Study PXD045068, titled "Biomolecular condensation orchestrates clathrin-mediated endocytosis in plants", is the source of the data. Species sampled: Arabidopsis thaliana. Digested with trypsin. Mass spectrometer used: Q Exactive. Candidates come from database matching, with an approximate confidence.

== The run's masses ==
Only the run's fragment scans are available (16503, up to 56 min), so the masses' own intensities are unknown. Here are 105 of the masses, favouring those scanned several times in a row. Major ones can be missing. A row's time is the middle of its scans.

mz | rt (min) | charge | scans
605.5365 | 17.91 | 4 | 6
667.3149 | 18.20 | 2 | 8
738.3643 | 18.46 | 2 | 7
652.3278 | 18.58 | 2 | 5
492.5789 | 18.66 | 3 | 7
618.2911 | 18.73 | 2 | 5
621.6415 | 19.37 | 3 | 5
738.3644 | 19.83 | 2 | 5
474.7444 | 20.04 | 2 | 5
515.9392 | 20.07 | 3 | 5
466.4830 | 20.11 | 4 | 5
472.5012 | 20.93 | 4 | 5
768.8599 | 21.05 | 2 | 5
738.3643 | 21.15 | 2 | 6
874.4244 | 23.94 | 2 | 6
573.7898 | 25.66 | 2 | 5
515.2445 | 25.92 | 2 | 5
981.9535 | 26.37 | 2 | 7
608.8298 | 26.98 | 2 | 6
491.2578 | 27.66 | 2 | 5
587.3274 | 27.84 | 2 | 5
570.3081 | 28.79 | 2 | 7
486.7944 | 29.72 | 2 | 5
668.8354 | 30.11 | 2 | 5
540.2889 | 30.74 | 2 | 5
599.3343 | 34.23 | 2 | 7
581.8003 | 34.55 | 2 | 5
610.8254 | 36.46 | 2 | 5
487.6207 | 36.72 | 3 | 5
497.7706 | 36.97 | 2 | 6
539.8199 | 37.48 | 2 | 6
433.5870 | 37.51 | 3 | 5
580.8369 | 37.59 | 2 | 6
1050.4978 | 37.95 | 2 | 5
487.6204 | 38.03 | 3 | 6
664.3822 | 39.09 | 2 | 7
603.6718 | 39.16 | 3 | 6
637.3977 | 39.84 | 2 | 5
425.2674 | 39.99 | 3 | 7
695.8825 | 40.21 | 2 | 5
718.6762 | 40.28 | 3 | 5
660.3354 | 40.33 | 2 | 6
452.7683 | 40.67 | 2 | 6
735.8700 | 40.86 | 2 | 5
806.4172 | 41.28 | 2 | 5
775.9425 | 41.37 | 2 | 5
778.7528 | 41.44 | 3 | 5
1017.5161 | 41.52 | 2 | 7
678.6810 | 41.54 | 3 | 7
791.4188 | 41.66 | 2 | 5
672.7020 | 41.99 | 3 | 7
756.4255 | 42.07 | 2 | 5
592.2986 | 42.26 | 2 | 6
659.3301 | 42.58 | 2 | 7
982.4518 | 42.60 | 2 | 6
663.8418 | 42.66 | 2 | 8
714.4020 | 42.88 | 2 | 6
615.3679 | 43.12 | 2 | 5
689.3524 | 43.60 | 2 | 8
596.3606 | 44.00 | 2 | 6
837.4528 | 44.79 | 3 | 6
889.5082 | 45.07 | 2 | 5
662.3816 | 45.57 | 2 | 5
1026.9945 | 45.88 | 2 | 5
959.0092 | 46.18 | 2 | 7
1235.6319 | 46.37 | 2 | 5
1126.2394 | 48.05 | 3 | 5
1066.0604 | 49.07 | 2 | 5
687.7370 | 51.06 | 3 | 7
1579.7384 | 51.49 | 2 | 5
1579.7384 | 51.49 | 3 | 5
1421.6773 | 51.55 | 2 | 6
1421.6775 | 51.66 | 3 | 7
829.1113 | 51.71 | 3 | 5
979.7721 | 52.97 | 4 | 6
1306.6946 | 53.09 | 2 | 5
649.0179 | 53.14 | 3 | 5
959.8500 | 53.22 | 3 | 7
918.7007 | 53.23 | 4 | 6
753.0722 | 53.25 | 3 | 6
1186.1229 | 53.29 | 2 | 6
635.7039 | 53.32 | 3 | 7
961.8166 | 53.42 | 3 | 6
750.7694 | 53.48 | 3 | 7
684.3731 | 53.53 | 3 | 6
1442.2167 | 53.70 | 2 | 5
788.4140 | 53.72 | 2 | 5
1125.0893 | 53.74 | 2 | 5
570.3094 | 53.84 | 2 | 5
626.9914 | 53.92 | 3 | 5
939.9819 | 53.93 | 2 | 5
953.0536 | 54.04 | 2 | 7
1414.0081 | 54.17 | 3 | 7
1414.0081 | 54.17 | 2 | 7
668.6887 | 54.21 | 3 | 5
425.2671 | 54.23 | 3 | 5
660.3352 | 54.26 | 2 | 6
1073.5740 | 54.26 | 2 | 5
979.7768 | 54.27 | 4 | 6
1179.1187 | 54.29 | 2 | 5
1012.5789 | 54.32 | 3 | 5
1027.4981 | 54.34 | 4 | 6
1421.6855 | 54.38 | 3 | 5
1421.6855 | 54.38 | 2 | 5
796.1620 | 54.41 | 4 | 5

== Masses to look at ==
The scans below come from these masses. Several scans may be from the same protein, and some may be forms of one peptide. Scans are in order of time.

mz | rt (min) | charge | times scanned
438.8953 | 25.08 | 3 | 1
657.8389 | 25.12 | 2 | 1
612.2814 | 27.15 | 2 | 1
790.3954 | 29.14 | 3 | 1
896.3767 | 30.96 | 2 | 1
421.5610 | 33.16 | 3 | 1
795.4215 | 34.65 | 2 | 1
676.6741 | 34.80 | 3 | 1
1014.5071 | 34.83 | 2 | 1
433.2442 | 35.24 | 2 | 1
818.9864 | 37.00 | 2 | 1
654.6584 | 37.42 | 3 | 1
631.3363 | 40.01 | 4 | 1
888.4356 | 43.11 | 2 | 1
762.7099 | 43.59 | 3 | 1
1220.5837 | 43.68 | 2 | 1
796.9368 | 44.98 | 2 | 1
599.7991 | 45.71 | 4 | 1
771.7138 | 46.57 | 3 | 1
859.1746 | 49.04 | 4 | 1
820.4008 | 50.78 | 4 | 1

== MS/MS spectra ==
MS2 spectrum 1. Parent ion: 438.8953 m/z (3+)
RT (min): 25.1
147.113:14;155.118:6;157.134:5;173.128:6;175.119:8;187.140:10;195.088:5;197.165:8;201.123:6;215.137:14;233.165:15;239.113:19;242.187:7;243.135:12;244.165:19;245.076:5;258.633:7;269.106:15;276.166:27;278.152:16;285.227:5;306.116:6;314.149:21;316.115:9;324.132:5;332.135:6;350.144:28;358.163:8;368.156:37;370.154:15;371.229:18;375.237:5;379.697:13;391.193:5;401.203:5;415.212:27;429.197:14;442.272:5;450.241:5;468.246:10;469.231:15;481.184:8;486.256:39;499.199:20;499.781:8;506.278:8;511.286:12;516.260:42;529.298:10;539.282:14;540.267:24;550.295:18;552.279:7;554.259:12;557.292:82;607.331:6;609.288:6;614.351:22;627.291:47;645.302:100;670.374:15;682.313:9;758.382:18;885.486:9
Peaks accounted for: y1 +K (147.113); y2 +M (278.152); y3 +H (415.212); y4 +T (516.260); y4^2 (258.633); y5 +E (645.302); y6 +I (758.382); y6^2 (379.697); b2 +KL (242.187); b3 +E (371.229); b4 +D (486.256); b5 +A (557.292); b6 +I (670.374); y5-18 (627.291); y5-18^2 (314.149); b4-18 (468.246); b4-17 (469.231); b5-18 (539.282); b5-17 (540.267); a5 (529.298); internal TH (239.113); internal LE (243.135); internal ED (245.076); internal HM (269.106); internal EDA (316.115); internal ETH-18 (350.144); internal LED (358.163); internal ETH (368.156); internal THM (370.154); internal LEDA (429.197); internal ETHM (499.199)
Best candidate: KLEDAIETHMK (prob. 0.99)
Source protein: DNA-directed RNA polymerase I subunit 1 (NRPA1, Q9SVY0)

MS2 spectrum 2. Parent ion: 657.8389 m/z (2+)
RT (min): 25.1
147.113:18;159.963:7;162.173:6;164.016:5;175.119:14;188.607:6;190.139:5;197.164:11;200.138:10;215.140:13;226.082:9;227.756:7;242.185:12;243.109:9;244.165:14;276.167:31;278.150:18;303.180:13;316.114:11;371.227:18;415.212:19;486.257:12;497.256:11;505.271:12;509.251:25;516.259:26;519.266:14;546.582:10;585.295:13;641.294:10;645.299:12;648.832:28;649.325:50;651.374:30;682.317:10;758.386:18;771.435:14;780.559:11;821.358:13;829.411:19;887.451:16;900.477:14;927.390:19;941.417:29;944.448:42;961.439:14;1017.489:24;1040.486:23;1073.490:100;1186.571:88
The same neutral mass as scan 1, at another charge and at about the same time. Shared peaks include that scan's b3, b4, y1, y2, y3, y4, y5 and y6.
Peaks accounted for: y1 +K (147.113); y2 +M (278.150); y3 +H (415.212); y4 +T (516.259); y5 +E (645.299); y6 +I (758.386); y7 +A (829.411); y8 +D (944.448); y9 +E (1073.490); y10 +L (1186.571); b2 +KL (242.185); b3 +E (371.227); b4 +D (486.257); b8 (900.477); b9^2 +H (519.266); precursor-18^2 (648.832); precursor-17^2 (649.325); internal EDA (316.114)
Best candidate: KLEDAIETHMK (prob. 0.99)
Source protein: DNA-directed RNA polymerase I subunit 1 (NRPA1, Q9SVY0)

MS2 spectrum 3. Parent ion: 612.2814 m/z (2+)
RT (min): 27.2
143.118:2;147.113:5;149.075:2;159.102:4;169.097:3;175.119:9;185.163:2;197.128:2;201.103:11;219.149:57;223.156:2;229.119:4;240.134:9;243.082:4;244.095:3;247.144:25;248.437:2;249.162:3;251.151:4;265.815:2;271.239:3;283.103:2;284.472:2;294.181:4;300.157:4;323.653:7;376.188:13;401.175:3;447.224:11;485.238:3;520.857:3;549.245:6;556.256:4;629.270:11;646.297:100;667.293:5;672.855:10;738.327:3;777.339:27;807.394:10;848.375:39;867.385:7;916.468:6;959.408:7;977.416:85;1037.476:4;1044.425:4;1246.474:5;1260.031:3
Peaks accounted for: y1 +R (175.119); y4 +MNE (549.245); y5 +P (646.297); y5^2 (323.653); y6 +M (777.339); y7 +A (848.375); y8 +E (977.416); b2 +FV (247.144); b3 +E (376.188); b4 +A (447.224); y3-17 (401.175); y5-17 (629.270); y8-18 (959.408); a2 (219.149); internal VE (229.119); internal NE (244.095); internal VEA (300.157)
Best candidate: FVEAMPMNER (prob. 0.99)
Source protein: DNA-directed RNA polymerase I subunit 1 (NRPA1, Q9SVY0)

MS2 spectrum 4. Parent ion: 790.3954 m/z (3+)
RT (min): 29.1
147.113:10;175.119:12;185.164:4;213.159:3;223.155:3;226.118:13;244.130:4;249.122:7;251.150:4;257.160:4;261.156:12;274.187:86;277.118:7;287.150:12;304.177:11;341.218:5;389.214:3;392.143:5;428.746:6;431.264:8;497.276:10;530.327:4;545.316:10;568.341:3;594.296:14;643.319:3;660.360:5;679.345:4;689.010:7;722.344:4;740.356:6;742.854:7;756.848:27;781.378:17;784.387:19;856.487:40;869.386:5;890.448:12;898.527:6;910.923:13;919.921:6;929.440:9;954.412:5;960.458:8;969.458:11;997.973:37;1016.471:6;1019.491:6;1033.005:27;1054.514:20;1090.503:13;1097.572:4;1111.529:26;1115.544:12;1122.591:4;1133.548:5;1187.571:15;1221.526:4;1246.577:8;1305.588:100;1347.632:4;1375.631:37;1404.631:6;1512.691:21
Peaks accounted for: y1 +K (147.113); y2 +N (261.156); y4 +GL (431.264); y5 +V (530.327); y8 +PQT (856.487); y8^2 (428.746); y9^2 +H (497.276); y10 +E (1122.591); y20^2 (1033.005); y20^3 (689.010); b2 +FR (304.177); b9 (929.440); b10 +S (1016.471); b11 +V (1115.544); b12 +M (1246.577); b13 +E (1375.631); b14 +H (1512.691); b14^2 (756.848); b17^2 +PQT (919.921); b18^2 +V (969.458); b19^2 +G (997.973); b20^2 +L (1054.514); b21^2 +N (1111.529); y2-17 (244.130); b2-17 (287.150); b17-18^2 (910.923); b18-18^2 (960.458); a13 (1347.632); precursor-17^3 (784.387); internal PQ (226.118)
Best candidate: FRPPTTGGDSVMEHPQTVGLNK at M+1 (prob. 0.99)
Source protein: DNA-directed RNA polymerase I subunit 1 (NRPA1, Q9SVY0)

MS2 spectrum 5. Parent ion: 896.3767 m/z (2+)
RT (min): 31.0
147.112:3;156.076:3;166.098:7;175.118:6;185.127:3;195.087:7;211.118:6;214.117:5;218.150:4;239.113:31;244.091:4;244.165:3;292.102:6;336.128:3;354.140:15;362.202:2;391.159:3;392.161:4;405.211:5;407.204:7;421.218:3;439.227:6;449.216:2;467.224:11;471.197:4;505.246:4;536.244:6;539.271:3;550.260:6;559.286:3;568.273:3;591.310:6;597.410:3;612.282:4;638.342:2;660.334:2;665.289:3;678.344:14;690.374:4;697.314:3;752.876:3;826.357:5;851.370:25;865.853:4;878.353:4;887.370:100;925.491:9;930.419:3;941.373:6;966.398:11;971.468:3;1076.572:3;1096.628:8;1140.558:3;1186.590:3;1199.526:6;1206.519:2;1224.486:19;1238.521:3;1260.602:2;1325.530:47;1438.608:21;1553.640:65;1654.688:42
Peaks accounted for: y1 +R (175.118); y3 +TM (407.204); y4 +E (536.244); y5 +E (665.289); y6 +W (851.370); y7 +D (966.398); y9 +EE (1224.486); y10 +T (1325.530); y11 +I (1438.608); y12 +D (1553.640); y13 +T (1654.688); b2 +HT (239.113); b3 +D (354.140); b4 +I (467.224); b5 +T (568.273); b6 +E (697.314); b7 +E (826.357); b8^2 +D (471.197); b3-18 (336.128); b4-18 (449.216); b5-18 (550.260); a2 (211.118); a4 (439.227); precursor-18^2 (887.370)
Best candidate: HTDITEEDWEETMR (prob. 0.99)
Source protein: DNA-directed RNA polymerase I subunit 1 (NRPA1, Q9SVY0)

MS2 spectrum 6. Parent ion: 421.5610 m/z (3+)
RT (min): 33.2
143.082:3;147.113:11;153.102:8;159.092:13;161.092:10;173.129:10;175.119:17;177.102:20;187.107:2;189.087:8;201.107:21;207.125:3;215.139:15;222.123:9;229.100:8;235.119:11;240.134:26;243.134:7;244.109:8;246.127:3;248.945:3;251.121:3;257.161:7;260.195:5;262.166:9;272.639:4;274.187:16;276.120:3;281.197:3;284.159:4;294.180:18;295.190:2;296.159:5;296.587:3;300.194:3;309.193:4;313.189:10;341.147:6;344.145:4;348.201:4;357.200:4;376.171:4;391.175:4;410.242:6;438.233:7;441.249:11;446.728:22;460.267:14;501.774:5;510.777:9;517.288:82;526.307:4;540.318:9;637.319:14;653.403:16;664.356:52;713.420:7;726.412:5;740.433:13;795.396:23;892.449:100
Peaks accounted for: y1 +R (175.119); y2 +V (274.187); y3 +W (460.267); y4 +G (517.288); y5 +F (664.356); y6 +M (795.396); y7 +P (892.449); y7^2 (446.728); y8^2 +K (510.777); b2 +LE (243.134); y2-17 (257.161); y3-17^2 (222.123); a2 (215.139); internal PM-28 (201.107); internal PM (229.100); internal GW (244.109); internal PMF (376.171); internal FGW (391.175); imm W (159.092)
Best candidate: LEKPMFGWVR (prob. 0.99)
Source protein: DNA-directed RNA polymerase I subunit 1 (NRPA1, Q9SVY0)

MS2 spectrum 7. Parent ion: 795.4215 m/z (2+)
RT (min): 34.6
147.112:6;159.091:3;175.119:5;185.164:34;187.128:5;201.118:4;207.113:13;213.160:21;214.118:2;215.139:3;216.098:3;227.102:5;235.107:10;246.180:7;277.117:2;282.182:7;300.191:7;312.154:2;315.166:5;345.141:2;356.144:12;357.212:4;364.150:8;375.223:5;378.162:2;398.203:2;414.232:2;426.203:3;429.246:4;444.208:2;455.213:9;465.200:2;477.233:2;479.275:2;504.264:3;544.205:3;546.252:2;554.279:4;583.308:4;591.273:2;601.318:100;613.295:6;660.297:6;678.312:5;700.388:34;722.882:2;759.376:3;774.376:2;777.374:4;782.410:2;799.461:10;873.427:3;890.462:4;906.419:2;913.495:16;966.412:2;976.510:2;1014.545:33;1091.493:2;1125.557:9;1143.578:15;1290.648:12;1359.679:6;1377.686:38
Peaks accounted for: y1 +K (147.112); y2 +V (246.180); y3 +E (375.223); y4 +E (504.264); y5 +P (601.318); y6 +V (700.388); y7 +V (799.461); y8 +N (913.495); y9 +T (1014.545); y10 +E (1143.578); y11 +F (1290.648); y12 +S (1377.686); b2 +LV (213.160); b3 +S (300.191); b8 (890.462); y3-18 (357.212); y5-18 (583.308); y12-18 (1359.679); b3-18 (282.182); b4-18 (429.246); b8-17 (873.427); a2 (185.164); internal SF-28 (207.113); internal NV (214.118); internal TN (216.098); internal PE (227.102); internal SF (235.107); internal FE (277.117); internal TNV (315.166); internal ETN (345.141); internal PEE (356.144); internal SFE (364.150); internal FET (378.162); internal TNVV (414.232); internal ETNV (444.208); internal VPEE (455.213); internal SFET (465.200)
Best candidate: LVSFETNVVPEEVK (prob. 0.99)
Source protein: Probable phosphoribosylformylglycinamidine synthase, chloroplastic/mitochondrial (At1g74260, Q9M8D3)

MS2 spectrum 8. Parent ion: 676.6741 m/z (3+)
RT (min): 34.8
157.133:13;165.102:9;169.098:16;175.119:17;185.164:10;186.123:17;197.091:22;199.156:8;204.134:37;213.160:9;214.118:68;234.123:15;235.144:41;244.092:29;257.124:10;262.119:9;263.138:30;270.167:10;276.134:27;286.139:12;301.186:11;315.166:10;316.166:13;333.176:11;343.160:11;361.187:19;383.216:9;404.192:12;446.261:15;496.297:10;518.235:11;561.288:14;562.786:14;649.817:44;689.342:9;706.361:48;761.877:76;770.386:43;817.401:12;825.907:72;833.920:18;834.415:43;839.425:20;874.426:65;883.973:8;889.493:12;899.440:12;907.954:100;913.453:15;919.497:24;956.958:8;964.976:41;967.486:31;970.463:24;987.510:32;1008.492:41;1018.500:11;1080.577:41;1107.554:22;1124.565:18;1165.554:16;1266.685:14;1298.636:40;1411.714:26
Peaks accounted for: y2 +GK (204.134); y3 +E (333.176); y4 +L (446.261); y5 +D (561.288); y6 +Q (689.342); y7 +Q (817.401); y8 +G (874.426); y9 +L (987.510); y10 +H (1124.565); y10^2 (562.786); y12 +SS (1298.636); y12^2 (649.817); y13 +I (1411.714); y13^2 (706.361); y14^2 +Q (770.386); y15^2 +Q (834.415); y16^2 +F (907.954); y17^2 +N (964.976); b2 +VN (214.118); b3 +F (361.187); y3-18 (315.166); y14-17^2 (761.877); y15-17^2 (825.907); y16-17^2 (899.440); b2-17 (197.091); b15-18^2 (839.425); a2 (186.123); internal NF-28 (234.123); internal QD (244.092); internal QQ (257.124); internal NF (262.119); internal FQ (276.134); internal FQQ (404.192); internal NFQQ (518.235)
Best candidate: VNFQQISSHLGQQDLEGK (prob. 0.99)
Source protein: DNA-directed RNA polymerase I subunit 1 (NRPA1, Q9SVY0)

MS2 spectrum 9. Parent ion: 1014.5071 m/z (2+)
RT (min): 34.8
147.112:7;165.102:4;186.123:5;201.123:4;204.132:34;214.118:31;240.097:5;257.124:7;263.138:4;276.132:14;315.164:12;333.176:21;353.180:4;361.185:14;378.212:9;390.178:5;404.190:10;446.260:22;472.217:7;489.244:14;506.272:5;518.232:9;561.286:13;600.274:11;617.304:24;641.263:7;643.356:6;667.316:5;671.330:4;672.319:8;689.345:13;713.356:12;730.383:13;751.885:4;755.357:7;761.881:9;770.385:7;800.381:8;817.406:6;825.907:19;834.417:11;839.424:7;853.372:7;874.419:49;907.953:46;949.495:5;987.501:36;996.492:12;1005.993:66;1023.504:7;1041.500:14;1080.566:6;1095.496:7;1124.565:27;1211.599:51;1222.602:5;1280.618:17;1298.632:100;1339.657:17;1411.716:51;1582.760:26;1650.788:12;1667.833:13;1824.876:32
The same neutral mass as scan 8, in a different charge state and at about the same time. The peaks in common include that scan's y8, y9, y10, y12, y13, y14^2, y15^2 and y16^2.
Peaks accounted for: y1 +K (147.112); y2 +G (204.132); y3 +E (333.176); y4 +L (446.260); y5 +D (561.286); y6 +Q (689.345); y8 +GQ (874.419); y9 +L (987.501); y10 +H (1124.565); y12 +SS (1298.632); y13 +I (1411.716); y14^2 +Q (770.385); y15 +Q (1667.833); y15^2 (834.417); y16^2 +F (907.953); b2 +VN (214.118); b3 +F (361.185); b4 +Q (489.244); b5 +Q (617.304); b6 +I (730.383); b7 +S (817.406); b9 +SH (1041.500); b11 +LG (1211.599); b12 +Q (1339.657); b14 +QD (1582.760); b16 +LE (1824.876); y3-18 (315.164); y6-18 (671.330); y6-17 (672.319); y12-18 (1280.618); y14-17^2 (761.881); y15-17 (1650.788); y15-17^2 (825.907); b4-17 (472.217); b5-17 (600.274); b6-17 (713.356); b7-17 (800.381); b9-18 (1023.504); b15-18^2 (839.424); a2 (186.123); precursor-17^2 (1005.993); internal IS (201.123); internal QQ (257.124); internal FQ (276.132); internal NFQ (390.178); internal FQQ (404.190); internal NFQQ (518.232)
Best candidate: VNFQQISSHLGQQDLEGK (prob. 0.99)
Source protein: DNA-directed RNA polymerase I subunit 1 (NRPA1, Q9SVY0)

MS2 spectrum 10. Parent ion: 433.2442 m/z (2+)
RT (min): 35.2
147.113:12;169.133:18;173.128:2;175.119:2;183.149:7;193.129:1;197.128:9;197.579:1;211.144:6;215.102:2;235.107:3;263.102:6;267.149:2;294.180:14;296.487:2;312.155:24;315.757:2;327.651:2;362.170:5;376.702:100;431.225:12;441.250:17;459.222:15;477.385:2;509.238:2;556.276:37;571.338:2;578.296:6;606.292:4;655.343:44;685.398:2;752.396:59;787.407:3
Peaks accounted for: y1 +K (147.113); y2 +F (294.180); y3 +F (441.250); y4 +D (556.276); y5 +V (655.343); y6 +P (752.396); y6^2 (376.702); b2 +LP (211.144); a2 (183.149); internal PV-28 (169.133); internal PV (197.128); internal VD (215.102); internal DF-28 (235.107); internal DF (263.102); internal PVD (312.155); internal VDF (362.170); internal PVDF (459.222); internal VDFF (509.238); internal PVDFF (606.292)
Best candidate: LPVDFFK (prob. 0.99)
Source protein: DNA-directed RNA polymerase I subunit 1 (NRPA1, Q9SVY0)

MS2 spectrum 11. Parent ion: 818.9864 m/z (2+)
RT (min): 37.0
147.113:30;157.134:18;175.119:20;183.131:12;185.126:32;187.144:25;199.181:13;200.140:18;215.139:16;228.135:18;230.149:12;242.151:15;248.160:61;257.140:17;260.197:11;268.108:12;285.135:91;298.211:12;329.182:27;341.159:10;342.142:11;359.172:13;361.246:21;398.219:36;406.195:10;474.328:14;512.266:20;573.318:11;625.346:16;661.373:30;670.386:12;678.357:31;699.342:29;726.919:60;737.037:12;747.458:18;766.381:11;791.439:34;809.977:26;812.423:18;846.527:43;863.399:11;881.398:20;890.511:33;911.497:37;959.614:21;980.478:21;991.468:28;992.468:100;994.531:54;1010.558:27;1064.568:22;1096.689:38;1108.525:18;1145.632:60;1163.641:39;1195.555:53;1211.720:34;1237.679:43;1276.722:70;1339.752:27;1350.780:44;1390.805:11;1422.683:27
Peaks accounted for: y1 +K (147.113); y2 +T (248.160); y3 +L (361.246); y4 +L (474.328); y7 +SSV (747.458); y8 +V (846.527); y9 +I (959.614); y12 +QDH (1339.752); y12^2 (670.386); y13^2 +I (726.919); b2 +AL (185.126); b3 +I (298.211); b6 +QDH (678.357); b7 +I (791.439); b8 +V (890.511); b10 +SS (1064.568); b11 +V (1163.641); b12 +L (1276.722); y2-18 (230.149); y12-18^2 (661.373); b11-18 (1145.632); b11-18^2 (573.318); a2 (157.134); precursor-18^2 (809.977); internal LT-28 (187.144); internal LT (215.139); internal IQ (242.151)
Best candidate: ALIQDHIVSSVLLTK (prob. 0.99)
Source protein: DNA-directed RNA polymerase I subunit 1 (NRPA1, Q9SVY0)

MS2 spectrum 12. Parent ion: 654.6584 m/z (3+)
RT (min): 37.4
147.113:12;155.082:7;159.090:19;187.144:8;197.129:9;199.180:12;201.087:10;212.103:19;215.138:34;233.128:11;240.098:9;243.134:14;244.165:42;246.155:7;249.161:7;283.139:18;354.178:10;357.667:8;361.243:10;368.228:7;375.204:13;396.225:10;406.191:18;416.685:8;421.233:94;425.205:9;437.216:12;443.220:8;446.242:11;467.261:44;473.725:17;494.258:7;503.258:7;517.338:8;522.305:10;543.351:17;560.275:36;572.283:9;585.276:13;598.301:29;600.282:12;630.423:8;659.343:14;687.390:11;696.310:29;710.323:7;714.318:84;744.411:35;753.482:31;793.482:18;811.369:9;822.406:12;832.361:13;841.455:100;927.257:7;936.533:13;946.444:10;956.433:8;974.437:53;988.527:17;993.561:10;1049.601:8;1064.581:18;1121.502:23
Peaks accounted for: y1 +K (147.113); y2 +P (244.165); y3 +M (375.204); y4 +A (446.242); y7 +GAI (687.390); y8 +G (744.411); y9 +P (841.455); y9^2 (421.233); y10 +F (988.527); b4 (437.216); b5 +Y (600.282); b6 +N (714.318); b6^2 (357.667); b7 +P (811.369); b7^2 (406.191); b8 +Y (974.437); b9 +F (1121.502); b6-18 (696.310); b8-18 (956.433); a5 (572.283); a8 (946.444); internal PG (155.082); internal NP (212.103); internal PGGA (283.139); internal PGGAI (396.225); internal PGGAIA (467.261)
Best candidate: EGLHYNPYFPGGAIAMPK (prob. 0.99)
Source protein: Cytochrome c1 2, heme protein, mitochondrial (CYC1-2, Q9FKS5) (or a close relative)

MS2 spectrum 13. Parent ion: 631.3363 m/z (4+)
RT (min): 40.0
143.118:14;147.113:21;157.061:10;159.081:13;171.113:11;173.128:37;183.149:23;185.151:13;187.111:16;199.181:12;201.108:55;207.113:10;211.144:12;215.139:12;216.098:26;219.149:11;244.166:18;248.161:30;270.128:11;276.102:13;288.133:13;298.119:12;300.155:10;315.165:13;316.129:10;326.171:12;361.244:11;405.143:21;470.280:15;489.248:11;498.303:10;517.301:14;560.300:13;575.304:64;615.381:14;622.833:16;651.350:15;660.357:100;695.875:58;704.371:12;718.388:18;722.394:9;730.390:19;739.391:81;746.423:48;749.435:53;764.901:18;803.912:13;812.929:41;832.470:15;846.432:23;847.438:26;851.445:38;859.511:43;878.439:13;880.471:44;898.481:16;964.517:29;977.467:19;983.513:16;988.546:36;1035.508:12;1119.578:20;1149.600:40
Peaks accounted for: y1 +K (147.113); y2 +T (248.161); y3 +I (361.244); y4 +H (498.303); y8 (964.517); y10 +GQ (1149.600); y10^2 (575.304); y12^2 +GI (660.357); y13^2 +A (695.875); y14^2 +S (739.391); y15^2 +F (812.929); y16^2 +M (878.439); y18^2 +PI (983.513); b2 +EW (316.129); b7 (898.481); y12-18^2 (651.350); y14-18^2 (730.390); y15-18^2 (803.912); b2-18 (298.119); b6-18 (749.435); b7-18 (880.471); a2 (288.133); internal GI-28 (143.118); internal GI (171.113); internal PI-28 (183.149); internal PI (211.144); internal IT (215.139); internal SAG (216.098); internal KPIM (470.280)
Best candidate: EWLKPIMFSAGIGQIDHTHITK (prob. 0.99)
Source protein: Probable phosphoribosylformylglycinamidine synthase, chloroplastic/mitochondrial (At1g74260, Q9M8D3)

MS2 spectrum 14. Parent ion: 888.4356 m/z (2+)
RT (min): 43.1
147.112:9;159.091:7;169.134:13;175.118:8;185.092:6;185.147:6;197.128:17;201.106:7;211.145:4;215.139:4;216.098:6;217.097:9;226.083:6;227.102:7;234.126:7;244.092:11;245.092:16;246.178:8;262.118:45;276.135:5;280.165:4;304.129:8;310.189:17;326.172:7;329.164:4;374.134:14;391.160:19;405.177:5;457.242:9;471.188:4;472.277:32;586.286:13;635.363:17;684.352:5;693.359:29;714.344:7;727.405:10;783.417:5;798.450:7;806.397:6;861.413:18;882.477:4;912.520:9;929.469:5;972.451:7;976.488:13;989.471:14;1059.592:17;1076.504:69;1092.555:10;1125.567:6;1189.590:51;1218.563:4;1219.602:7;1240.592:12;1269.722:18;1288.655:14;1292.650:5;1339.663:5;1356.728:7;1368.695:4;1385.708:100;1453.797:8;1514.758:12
Peaks accounted for: y1 +K (147.112); y3 +FY (457.242); y4 +E (586.286); y5 +Q (714.344); y6 +F (861.413); y7 +Q (989.471); y8 +S (1076.504); y9 +L (1189.590); y10 +V (1288.655); y11 +P (1385.708); y11^2 (693.359); y12 +E (1514.758); b2 +FN (262.118); b3 +E (391.160); y7-17 (972.451); y11-18^2 (684.352); b2-17 (245.092); b3-17 (374.134); b4-17 (471.188); a2 (234.126); internal PV-28 (169.134); internal PV (197.128); internal SQ (216.098); internal NE-18 (226.083); internal EP (227.102); internal NE (244.092); internal QF (276.135); internal EPV (326.172); internal FQE (405.177)
Best candidate: FNEPVLSQFQEFYK (prob. 0.99)
Source protein: Probable phosphoribosylformylglycinamidine synthase, chloroplastic/mitochondrial (At1g74260, Q9M8D3)
Probable co-eluting peptide: SSFPSPIFGGNLVPEVK [z=2] - y4 (472.277); y9 (912.520); y12 (1269.722); y14 (1453.797)

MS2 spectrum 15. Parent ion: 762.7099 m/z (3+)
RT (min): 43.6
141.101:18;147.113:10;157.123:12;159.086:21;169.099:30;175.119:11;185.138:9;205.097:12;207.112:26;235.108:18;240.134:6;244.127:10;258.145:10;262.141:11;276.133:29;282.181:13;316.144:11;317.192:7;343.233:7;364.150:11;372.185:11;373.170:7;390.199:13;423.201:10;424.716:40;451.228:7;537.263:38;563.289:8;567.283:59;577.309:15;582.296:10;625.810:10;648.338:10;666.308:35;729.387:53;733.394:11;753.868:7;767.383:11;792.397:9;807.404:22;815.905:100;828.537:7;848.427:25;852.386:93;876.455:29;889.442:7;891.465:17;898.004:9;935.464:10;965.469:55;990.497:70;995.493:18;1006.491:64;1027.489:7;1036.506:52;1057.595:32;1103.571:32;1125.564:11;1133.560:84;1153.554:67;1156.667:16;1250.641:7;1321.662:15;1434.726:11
Peaks accounted for: y1 +K (147.113); y2 +D (262.141); y3 +Q (390.199); y4 +F (537.263); y5 +E (666.308); y6 +W (852.386); y7 +L (965.469); y8 +A (1036.506); y9 +P (1133.560); y9^2 (567.283); b6 (577.309); b7 +A (648.338); b9 +SG (792.397); b10 +V (891.465); b11 +D (1006.491); b12 +F (1153.554); b13^2 +P (625.810); b14 +A (1321.662); b15 +L (1434.726); y2-18 (244.127); y3-18 (372.185); y3-17 (373.170); a12 (1125.564); internal FQ (276.133); internal PAL (282.181)
Best candidate: ASPALHASGVDFPALWEFQDK (prob. 0.99)
Source protein: DNA-directed RNA polymerase I subunit 1 (NRPA1, Q9SVY0)

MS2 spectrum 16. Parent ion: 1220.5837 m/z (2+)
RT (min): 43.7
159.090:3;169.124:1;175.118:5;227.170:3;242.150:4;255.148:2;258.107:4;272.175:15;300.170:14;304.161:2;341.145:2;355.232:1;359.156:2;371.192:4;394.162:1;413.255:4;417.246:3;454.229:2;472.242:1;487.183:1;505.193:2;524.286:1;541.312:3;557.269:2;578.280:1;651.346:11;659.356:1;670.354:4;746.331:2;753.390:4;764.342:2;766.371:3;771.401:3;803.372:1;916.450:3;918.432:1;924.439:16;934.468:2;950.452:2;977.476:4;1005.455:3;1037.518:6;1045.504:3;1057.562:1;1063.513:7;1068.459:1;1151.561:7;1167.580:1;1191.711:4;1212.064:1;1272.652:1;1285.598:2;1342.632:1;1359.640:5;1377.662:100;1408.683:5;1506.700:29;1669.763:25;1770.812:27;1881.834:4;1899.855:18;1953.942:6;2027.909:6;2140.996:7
Peaks accounted for: y1 +R (175.118); y2 +E (304.161); y3 +L (417.246); y5 +SF (651.346); y6 +D (766.371); y8 +GT (924.439); y9 +L (1037.518); y10 +N (1151.561); y12 +PE (1377.662); y13 +E (1506.700); y14 +Y (1669.763); y15 +T (1770.812); y16 +E (1899.855); y17 +Q (2027.909); y18 +L (2140.996); b2 +WI (300.170); b3 +L (413.255); b4 +Q (541.312); b5 +E (670.354); b6 +T (771.401); b7 +Y (934.468); b8 +E (1063.513); y12-18 (1359.640); y16-18 (1881.834); y17-18^2 (1005.455); b4-17 (524.286); b6-18 (753.390); b7-18 (916.450); b8-18 (1045.504); a2 (272.175); precursor-17^2 (1212.064); internal LQ (242.150); internal QE (258.107); internal PEN (341.145); internal ILQ (355.232); internal QET (359.156); internal LQE (371.192); internal ETY (394.162); internal PENL (454.229); internal LQET (472.242); imm W (159.090)
Best candidate: WILQETYEPENLGTDSFLER (prob. 0.99)
Source protein: Probable phosphoribosylformylglycinamidine synthase, chloroplastic/mitochondrial (At1g74260, Q9M8D3)

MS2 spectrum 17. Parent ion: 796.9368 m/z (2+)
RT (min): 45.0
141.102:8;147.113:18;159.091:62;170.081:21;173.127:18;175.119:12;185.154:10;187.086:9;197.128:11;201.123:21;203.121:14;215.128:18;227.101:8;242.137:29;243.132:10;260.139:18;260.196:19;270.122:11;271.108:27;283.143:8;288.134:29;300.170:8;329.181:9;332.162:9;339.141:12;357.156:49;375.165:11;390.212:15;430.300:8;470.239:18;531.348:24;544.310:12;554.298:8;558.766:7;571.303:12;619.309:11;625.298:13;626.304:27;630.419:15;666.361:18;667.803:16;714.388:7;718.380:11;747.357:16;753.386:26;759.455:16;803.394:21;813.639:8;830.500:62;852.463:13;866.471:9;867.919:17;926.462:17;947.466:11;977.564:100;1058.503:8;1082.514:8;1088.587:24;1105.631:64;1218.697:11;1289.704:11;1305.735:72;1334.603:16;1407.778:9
Peaks accounted for: y1 +K (147.113); y2 +L (260.196); y4 +AV (430.300); y5 +T (531.348); y6 +V (630.419); y7 +E (759.455); y8 +A (830.500); y9 +F (977.564); y10 +Q (1105.631); y11 +L (1218.697); y12 +S (1305.735); b2 +WT (288.134); b3 +S (375.165); y10-17 (1088.587); y10-18^2 (544.310); b2-18 (270.122); b3-18 (357.156); b4-18 (470.239); a2 (260.139); internal SL-28 (173.127); internal SL (201.123); internal SLQ (329.181); imm W (159.091)
Best candidate: WTSLQFAEVTAVLK (prob. 0.99)
Source protein: DNA-directed RNA polymerase I subunit 1 (NRPA1, Q9SVY0)

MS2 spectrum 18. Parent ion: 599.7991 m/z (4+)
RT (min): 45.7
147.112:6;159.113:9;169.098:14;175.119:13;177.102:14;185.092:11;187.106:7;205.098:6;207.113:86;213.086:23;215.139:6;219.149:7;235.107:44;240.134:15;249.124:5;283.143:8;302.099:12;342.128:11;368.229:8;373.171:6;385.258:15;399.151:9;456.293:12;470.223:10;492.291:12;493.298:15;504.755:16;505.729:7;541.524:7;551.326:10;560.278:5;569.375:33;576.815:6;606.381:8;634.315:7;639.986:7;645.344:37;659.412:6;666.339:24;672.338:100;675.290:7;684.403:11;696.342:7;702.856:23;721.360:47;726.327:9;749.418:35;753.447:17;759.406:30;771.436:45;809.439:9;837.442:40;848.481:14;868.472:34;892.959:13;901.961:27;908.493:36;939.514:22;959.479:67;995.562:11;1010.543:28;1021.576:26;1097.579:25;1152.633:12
Peaks accounted for: y1 +R (175.119); y3 +PL (385.258); y4 +A (456.293); y5 +L (569.375); y6 +D (684.403); y7 +S (771.436); y8 +H (908.493); y9 +L (1021.576); y10^2 +M (576.815); y11^2 +H (645.344); y12^2 +D (702.856); y13^2 +L (759.406); y15^2 +GV (837.442); y16^2 +E (901.961); y17^2 +D (959.479); y17^3 (639.986); y18^3 +P (672.338); y19^3 +F (721.360); b2 +AY (235.107); y3-17 (368.229); y16-18^2 (892.959); a2 (207.113); internal AP (169.098); internal PD-28 (185.092); internal PD (213.086); internal DEG (302.099); internal PDE (342.128); internal PDEG (399.151)
Best candidate: AYFPDEGVLDHMLHSDLAPLR (prob. 0.99)
Source protein: Probable phosphoribosylformylglycinamidine synthase, chloroplastic/mitochondrial (At1g74260, Q9M8D3)

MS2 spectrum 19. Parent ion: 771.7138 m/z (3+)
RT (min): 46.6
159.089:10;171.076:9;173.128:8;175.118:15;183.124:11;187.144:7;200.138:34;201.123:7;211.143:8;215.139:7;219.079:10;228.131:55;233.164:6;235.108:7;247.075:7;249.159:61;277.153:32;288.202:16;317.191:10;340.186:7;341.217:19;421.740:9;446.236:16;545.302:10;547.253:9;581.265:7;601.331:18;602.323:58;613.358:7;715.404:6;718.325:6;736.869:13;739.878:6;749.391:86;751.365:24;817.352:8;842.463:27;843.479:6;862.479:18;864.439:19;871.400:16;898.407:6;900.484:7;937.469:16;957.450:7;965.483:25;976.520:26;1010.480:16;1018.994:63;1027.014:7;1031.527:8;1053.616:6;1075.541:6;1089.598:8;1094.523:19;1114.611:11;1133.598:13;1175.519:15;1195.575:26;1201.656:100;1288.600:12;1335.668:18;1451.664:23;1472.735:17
Peaks accounted for: y1 +R (175.118); y3 +AA (317.191); y4 +E (446.236); y5 +V (545.302); y6 +G (602.323); y7 +F (749.391); y8 +I (862.479); y9 +N (976.520); y10 +L (1089.598); y12 +DM (1335.668); y13 +H (1472.735); y13^2 (736.869); y17^2 (937.469); y18^2 +Y (1018.994); y19^2 +L (1075.541); b2 +YL (277.153); b9^2 (547.253); b12 +MLN (1451.664); y18-17^2 (1010.480); a2 (249.159); internal SI-28 (173.128); internal SI (201.123); internal DM-28 (219.079); internal DM (247.075); internal LNI (341.217)
Best candidate: YLYSNSIHDMLNIFGVEAAR (prob. 0.99)
Source protein: DNA-directed RNA polymerase I subunit 1 (NRPA1, Q9SVY0)

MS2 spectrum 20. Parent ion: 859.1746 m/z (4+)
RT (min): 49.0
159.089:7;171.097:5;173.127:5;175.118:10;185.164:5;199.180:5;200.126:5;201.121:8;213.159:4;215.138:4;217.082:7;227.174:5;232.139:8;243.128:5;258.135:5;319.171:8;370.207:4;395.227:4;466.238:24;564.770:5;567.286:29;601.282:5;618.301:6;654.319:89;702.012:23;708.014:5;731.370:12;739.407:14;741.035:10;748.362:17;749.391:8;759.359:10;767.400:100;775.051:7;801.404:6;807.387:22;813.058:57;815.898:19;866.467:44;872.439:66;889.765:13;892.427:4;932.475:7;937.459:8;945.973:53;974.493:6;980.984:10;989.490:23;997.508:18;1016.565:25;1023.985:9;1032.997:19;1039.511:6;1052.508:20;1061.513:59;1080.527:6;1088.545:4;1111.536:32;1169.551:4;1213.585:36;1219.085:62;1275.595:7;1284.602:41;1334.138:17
Peaks accounted for: y1 +R (175.118); y2 +G (232.139); y3 +S (319.171); y4 +F (466.238); y5 +T (567.286); y6 +S (654.319); y7 +L (767.400); y8 +V (866.467); y9 +M (997.508); y11 +TD (1213.585); b6 (748.362); b9^2 +KDH (564.770); b10 +F (1275.595); b12^2 +NQ (759.359); b13^2 +L (815.898); b14^2 +L (872.439); b15^2 +F (945.973); b16^2 +S (989.490); b17^2 +S (1032.997); b18^2 +G (1061.513); b18^3 (708.014); b19^3 +V (741.035); b21^2 +TD (1219.085); b21^3 (813.058); b22^2 +M (1284.602); b23^2 +V (1334.138); b23^3 (889.765); y7-18 (749.391); b13-17^2 (807.387); b15-17^2 (937.459); b16-17^2 (980.984); b18-18^2 (1052.508); internal VT-28 (173.127); internal VL-28 (185.164); internal LL-28 (199.180); internal VT (201.121); internal VL (213.159); internal DT (217.082); internal LL (227.174)
Best candidate: RDTFLDKDHFNQLLFSSGVTDMVLSTFSGR (prob. 0.99)
Source protein: DNA-directed RNA polymerase I subunit 1 (NRPA1, Q9SVY0)

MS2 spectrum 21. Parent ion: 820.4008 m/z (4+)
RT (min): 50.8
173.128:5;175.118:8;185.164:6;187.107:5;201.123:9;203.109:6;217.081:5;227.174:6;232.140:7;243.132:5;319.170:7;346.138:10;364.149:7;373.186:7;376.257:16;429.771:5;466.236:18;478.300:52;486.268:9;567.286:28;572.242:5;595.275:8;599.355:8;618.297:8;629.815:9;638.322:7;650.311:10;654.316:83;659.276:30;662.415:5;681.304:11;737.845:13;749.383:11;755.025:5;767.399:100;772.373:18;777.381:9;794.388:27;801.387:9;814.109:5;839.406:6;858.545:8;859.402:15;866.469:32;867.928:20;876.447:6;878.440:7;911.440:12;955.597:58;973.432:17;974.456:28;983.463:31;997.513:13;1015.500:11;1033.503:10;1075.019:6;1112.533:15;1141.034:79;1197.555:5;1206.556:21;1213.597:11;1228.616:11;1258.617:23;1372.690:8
Peaks accounted for: y1 +R (175.118); y2 +G (232.140); y3 +S (319.170); y4 +F (466.236); y5 +T (567.286); y6 +S (654.316); y7 +L (767.399); y8 +V (866.469); y9 +M (997.513); y10 +D (1112.533); y11 +T (1213.597); y15^2 (772.373); b2 +DT (217.081); b3 +F (364.149); b11^2 (681.304); b12^2 +L (737.845); b13^2 +L (794.388); b14^2 +F (867.928); b15^2 +S (911.440); b17^2 +SG (983.463); b20^2 +VTD (1141.034); b21^2 +M (1206.556); y7-18 (749.383); b3-18 (346.138); b14-17^2 (859.402); b17-18^2 (974.456); b19-17^2 (1075.019); b21-18^2 (1197.555); internal VT-28 (173.128); internal VT (201.123); internal LL (227.174)
Best candidate: DTFLDKDHFNQLLFSSGVTDMVLSTFSGR at M+1 (prob. 0.99)
Source protein: DNA-directed RNA polymerase I subunit 1 (NRPA1, Q9SVY0)

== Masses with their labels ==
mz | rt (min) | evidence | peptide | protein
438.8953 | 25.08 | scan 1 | KLEDAIETHMK | NRPA1
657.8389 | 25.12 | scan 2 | KLEDAIETHMK | NRPA1
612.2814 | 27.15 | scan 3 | FVEAMPMNER | NRPA1
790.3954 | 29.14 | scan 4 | FRPPTTGGDSVMEHPQTVGLNK at M+1 | NRPA1
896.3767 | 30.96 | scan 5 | HTDITEEDWEETMR | NRPA1
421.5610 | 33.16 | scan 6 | LEKPMFGWVR | NRPA1
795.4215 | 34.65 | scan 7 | LVSFETNVVPEEVK | At1g74260
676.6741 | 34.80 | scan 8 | VNFQQISSHLGQQDLEGK | NRPA1
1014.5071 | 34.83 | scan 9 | VNFQQISSHLGQQDLEGK | NRPA1
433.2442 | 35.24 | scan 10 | LPVDFFK | NRPA1
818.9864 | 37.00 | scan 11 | ALIQDHIVSSVLLTK | NRPA1
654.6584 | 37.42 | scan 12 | EGLHYNPYFPGGAIAMPK | CYC1-2 (or a close relative)
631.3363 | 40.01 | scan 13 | EWLKPIMFSAGIGQIDHTHITK | At1g74260
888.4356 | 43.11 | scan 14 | FNEPVLSQFQEFYK | At1g74260
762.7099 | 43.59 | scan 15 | ASPALHASGVDFPALWEFQDK | NRPA1
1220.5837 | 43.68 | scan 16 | WILQETYEPENLGTDSFLER | At1g74260
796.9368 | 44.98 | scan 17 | WTSLQFAEVTAVLK | NRPA1
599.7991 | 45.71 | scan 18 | AYFPDEGVLDHMLHSDLAPLR | At1g74260
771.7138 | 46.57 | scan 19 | YLYSNSIHDMLNIFGVEAAR | NRPA1
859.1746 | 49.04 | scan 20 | RDTFLDKDHFNQLLFSSGVTDMVLSTFSGR | NRPA1
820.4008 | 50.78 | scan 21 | DTFLDKDHFNQLLFSSGVTDMVLSTFSGR at M+1 | NRPA1

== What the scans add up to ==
- Scans 1, 2, 3, 4, 5, 6, 8, 9, 10, 11, 15, 17, 19, 20 and 21: 13 peptides of DNA-directed RNA polymerase I subunit 1 (NRPA1, Q9SVY0). These scans cover residues 190-203, 223-232, 353-374, 643-687, 743-749, 951-968, 1119-1128, 1276-1289, 1295-1305, 1522-1542 and 1547-1566 of its 1670 residues.
- Scans 7, 13, 14, 16 and 18: 5 peptides of Probable phosphoribosylformylglycinamidine synthase, chloroplastic/mitochondrial (At1g74260, Q9M8D3). These scans cover residues 143-162, 243-256, 504-525, 1212-1225 and 1307-1327 of its 1407 residues.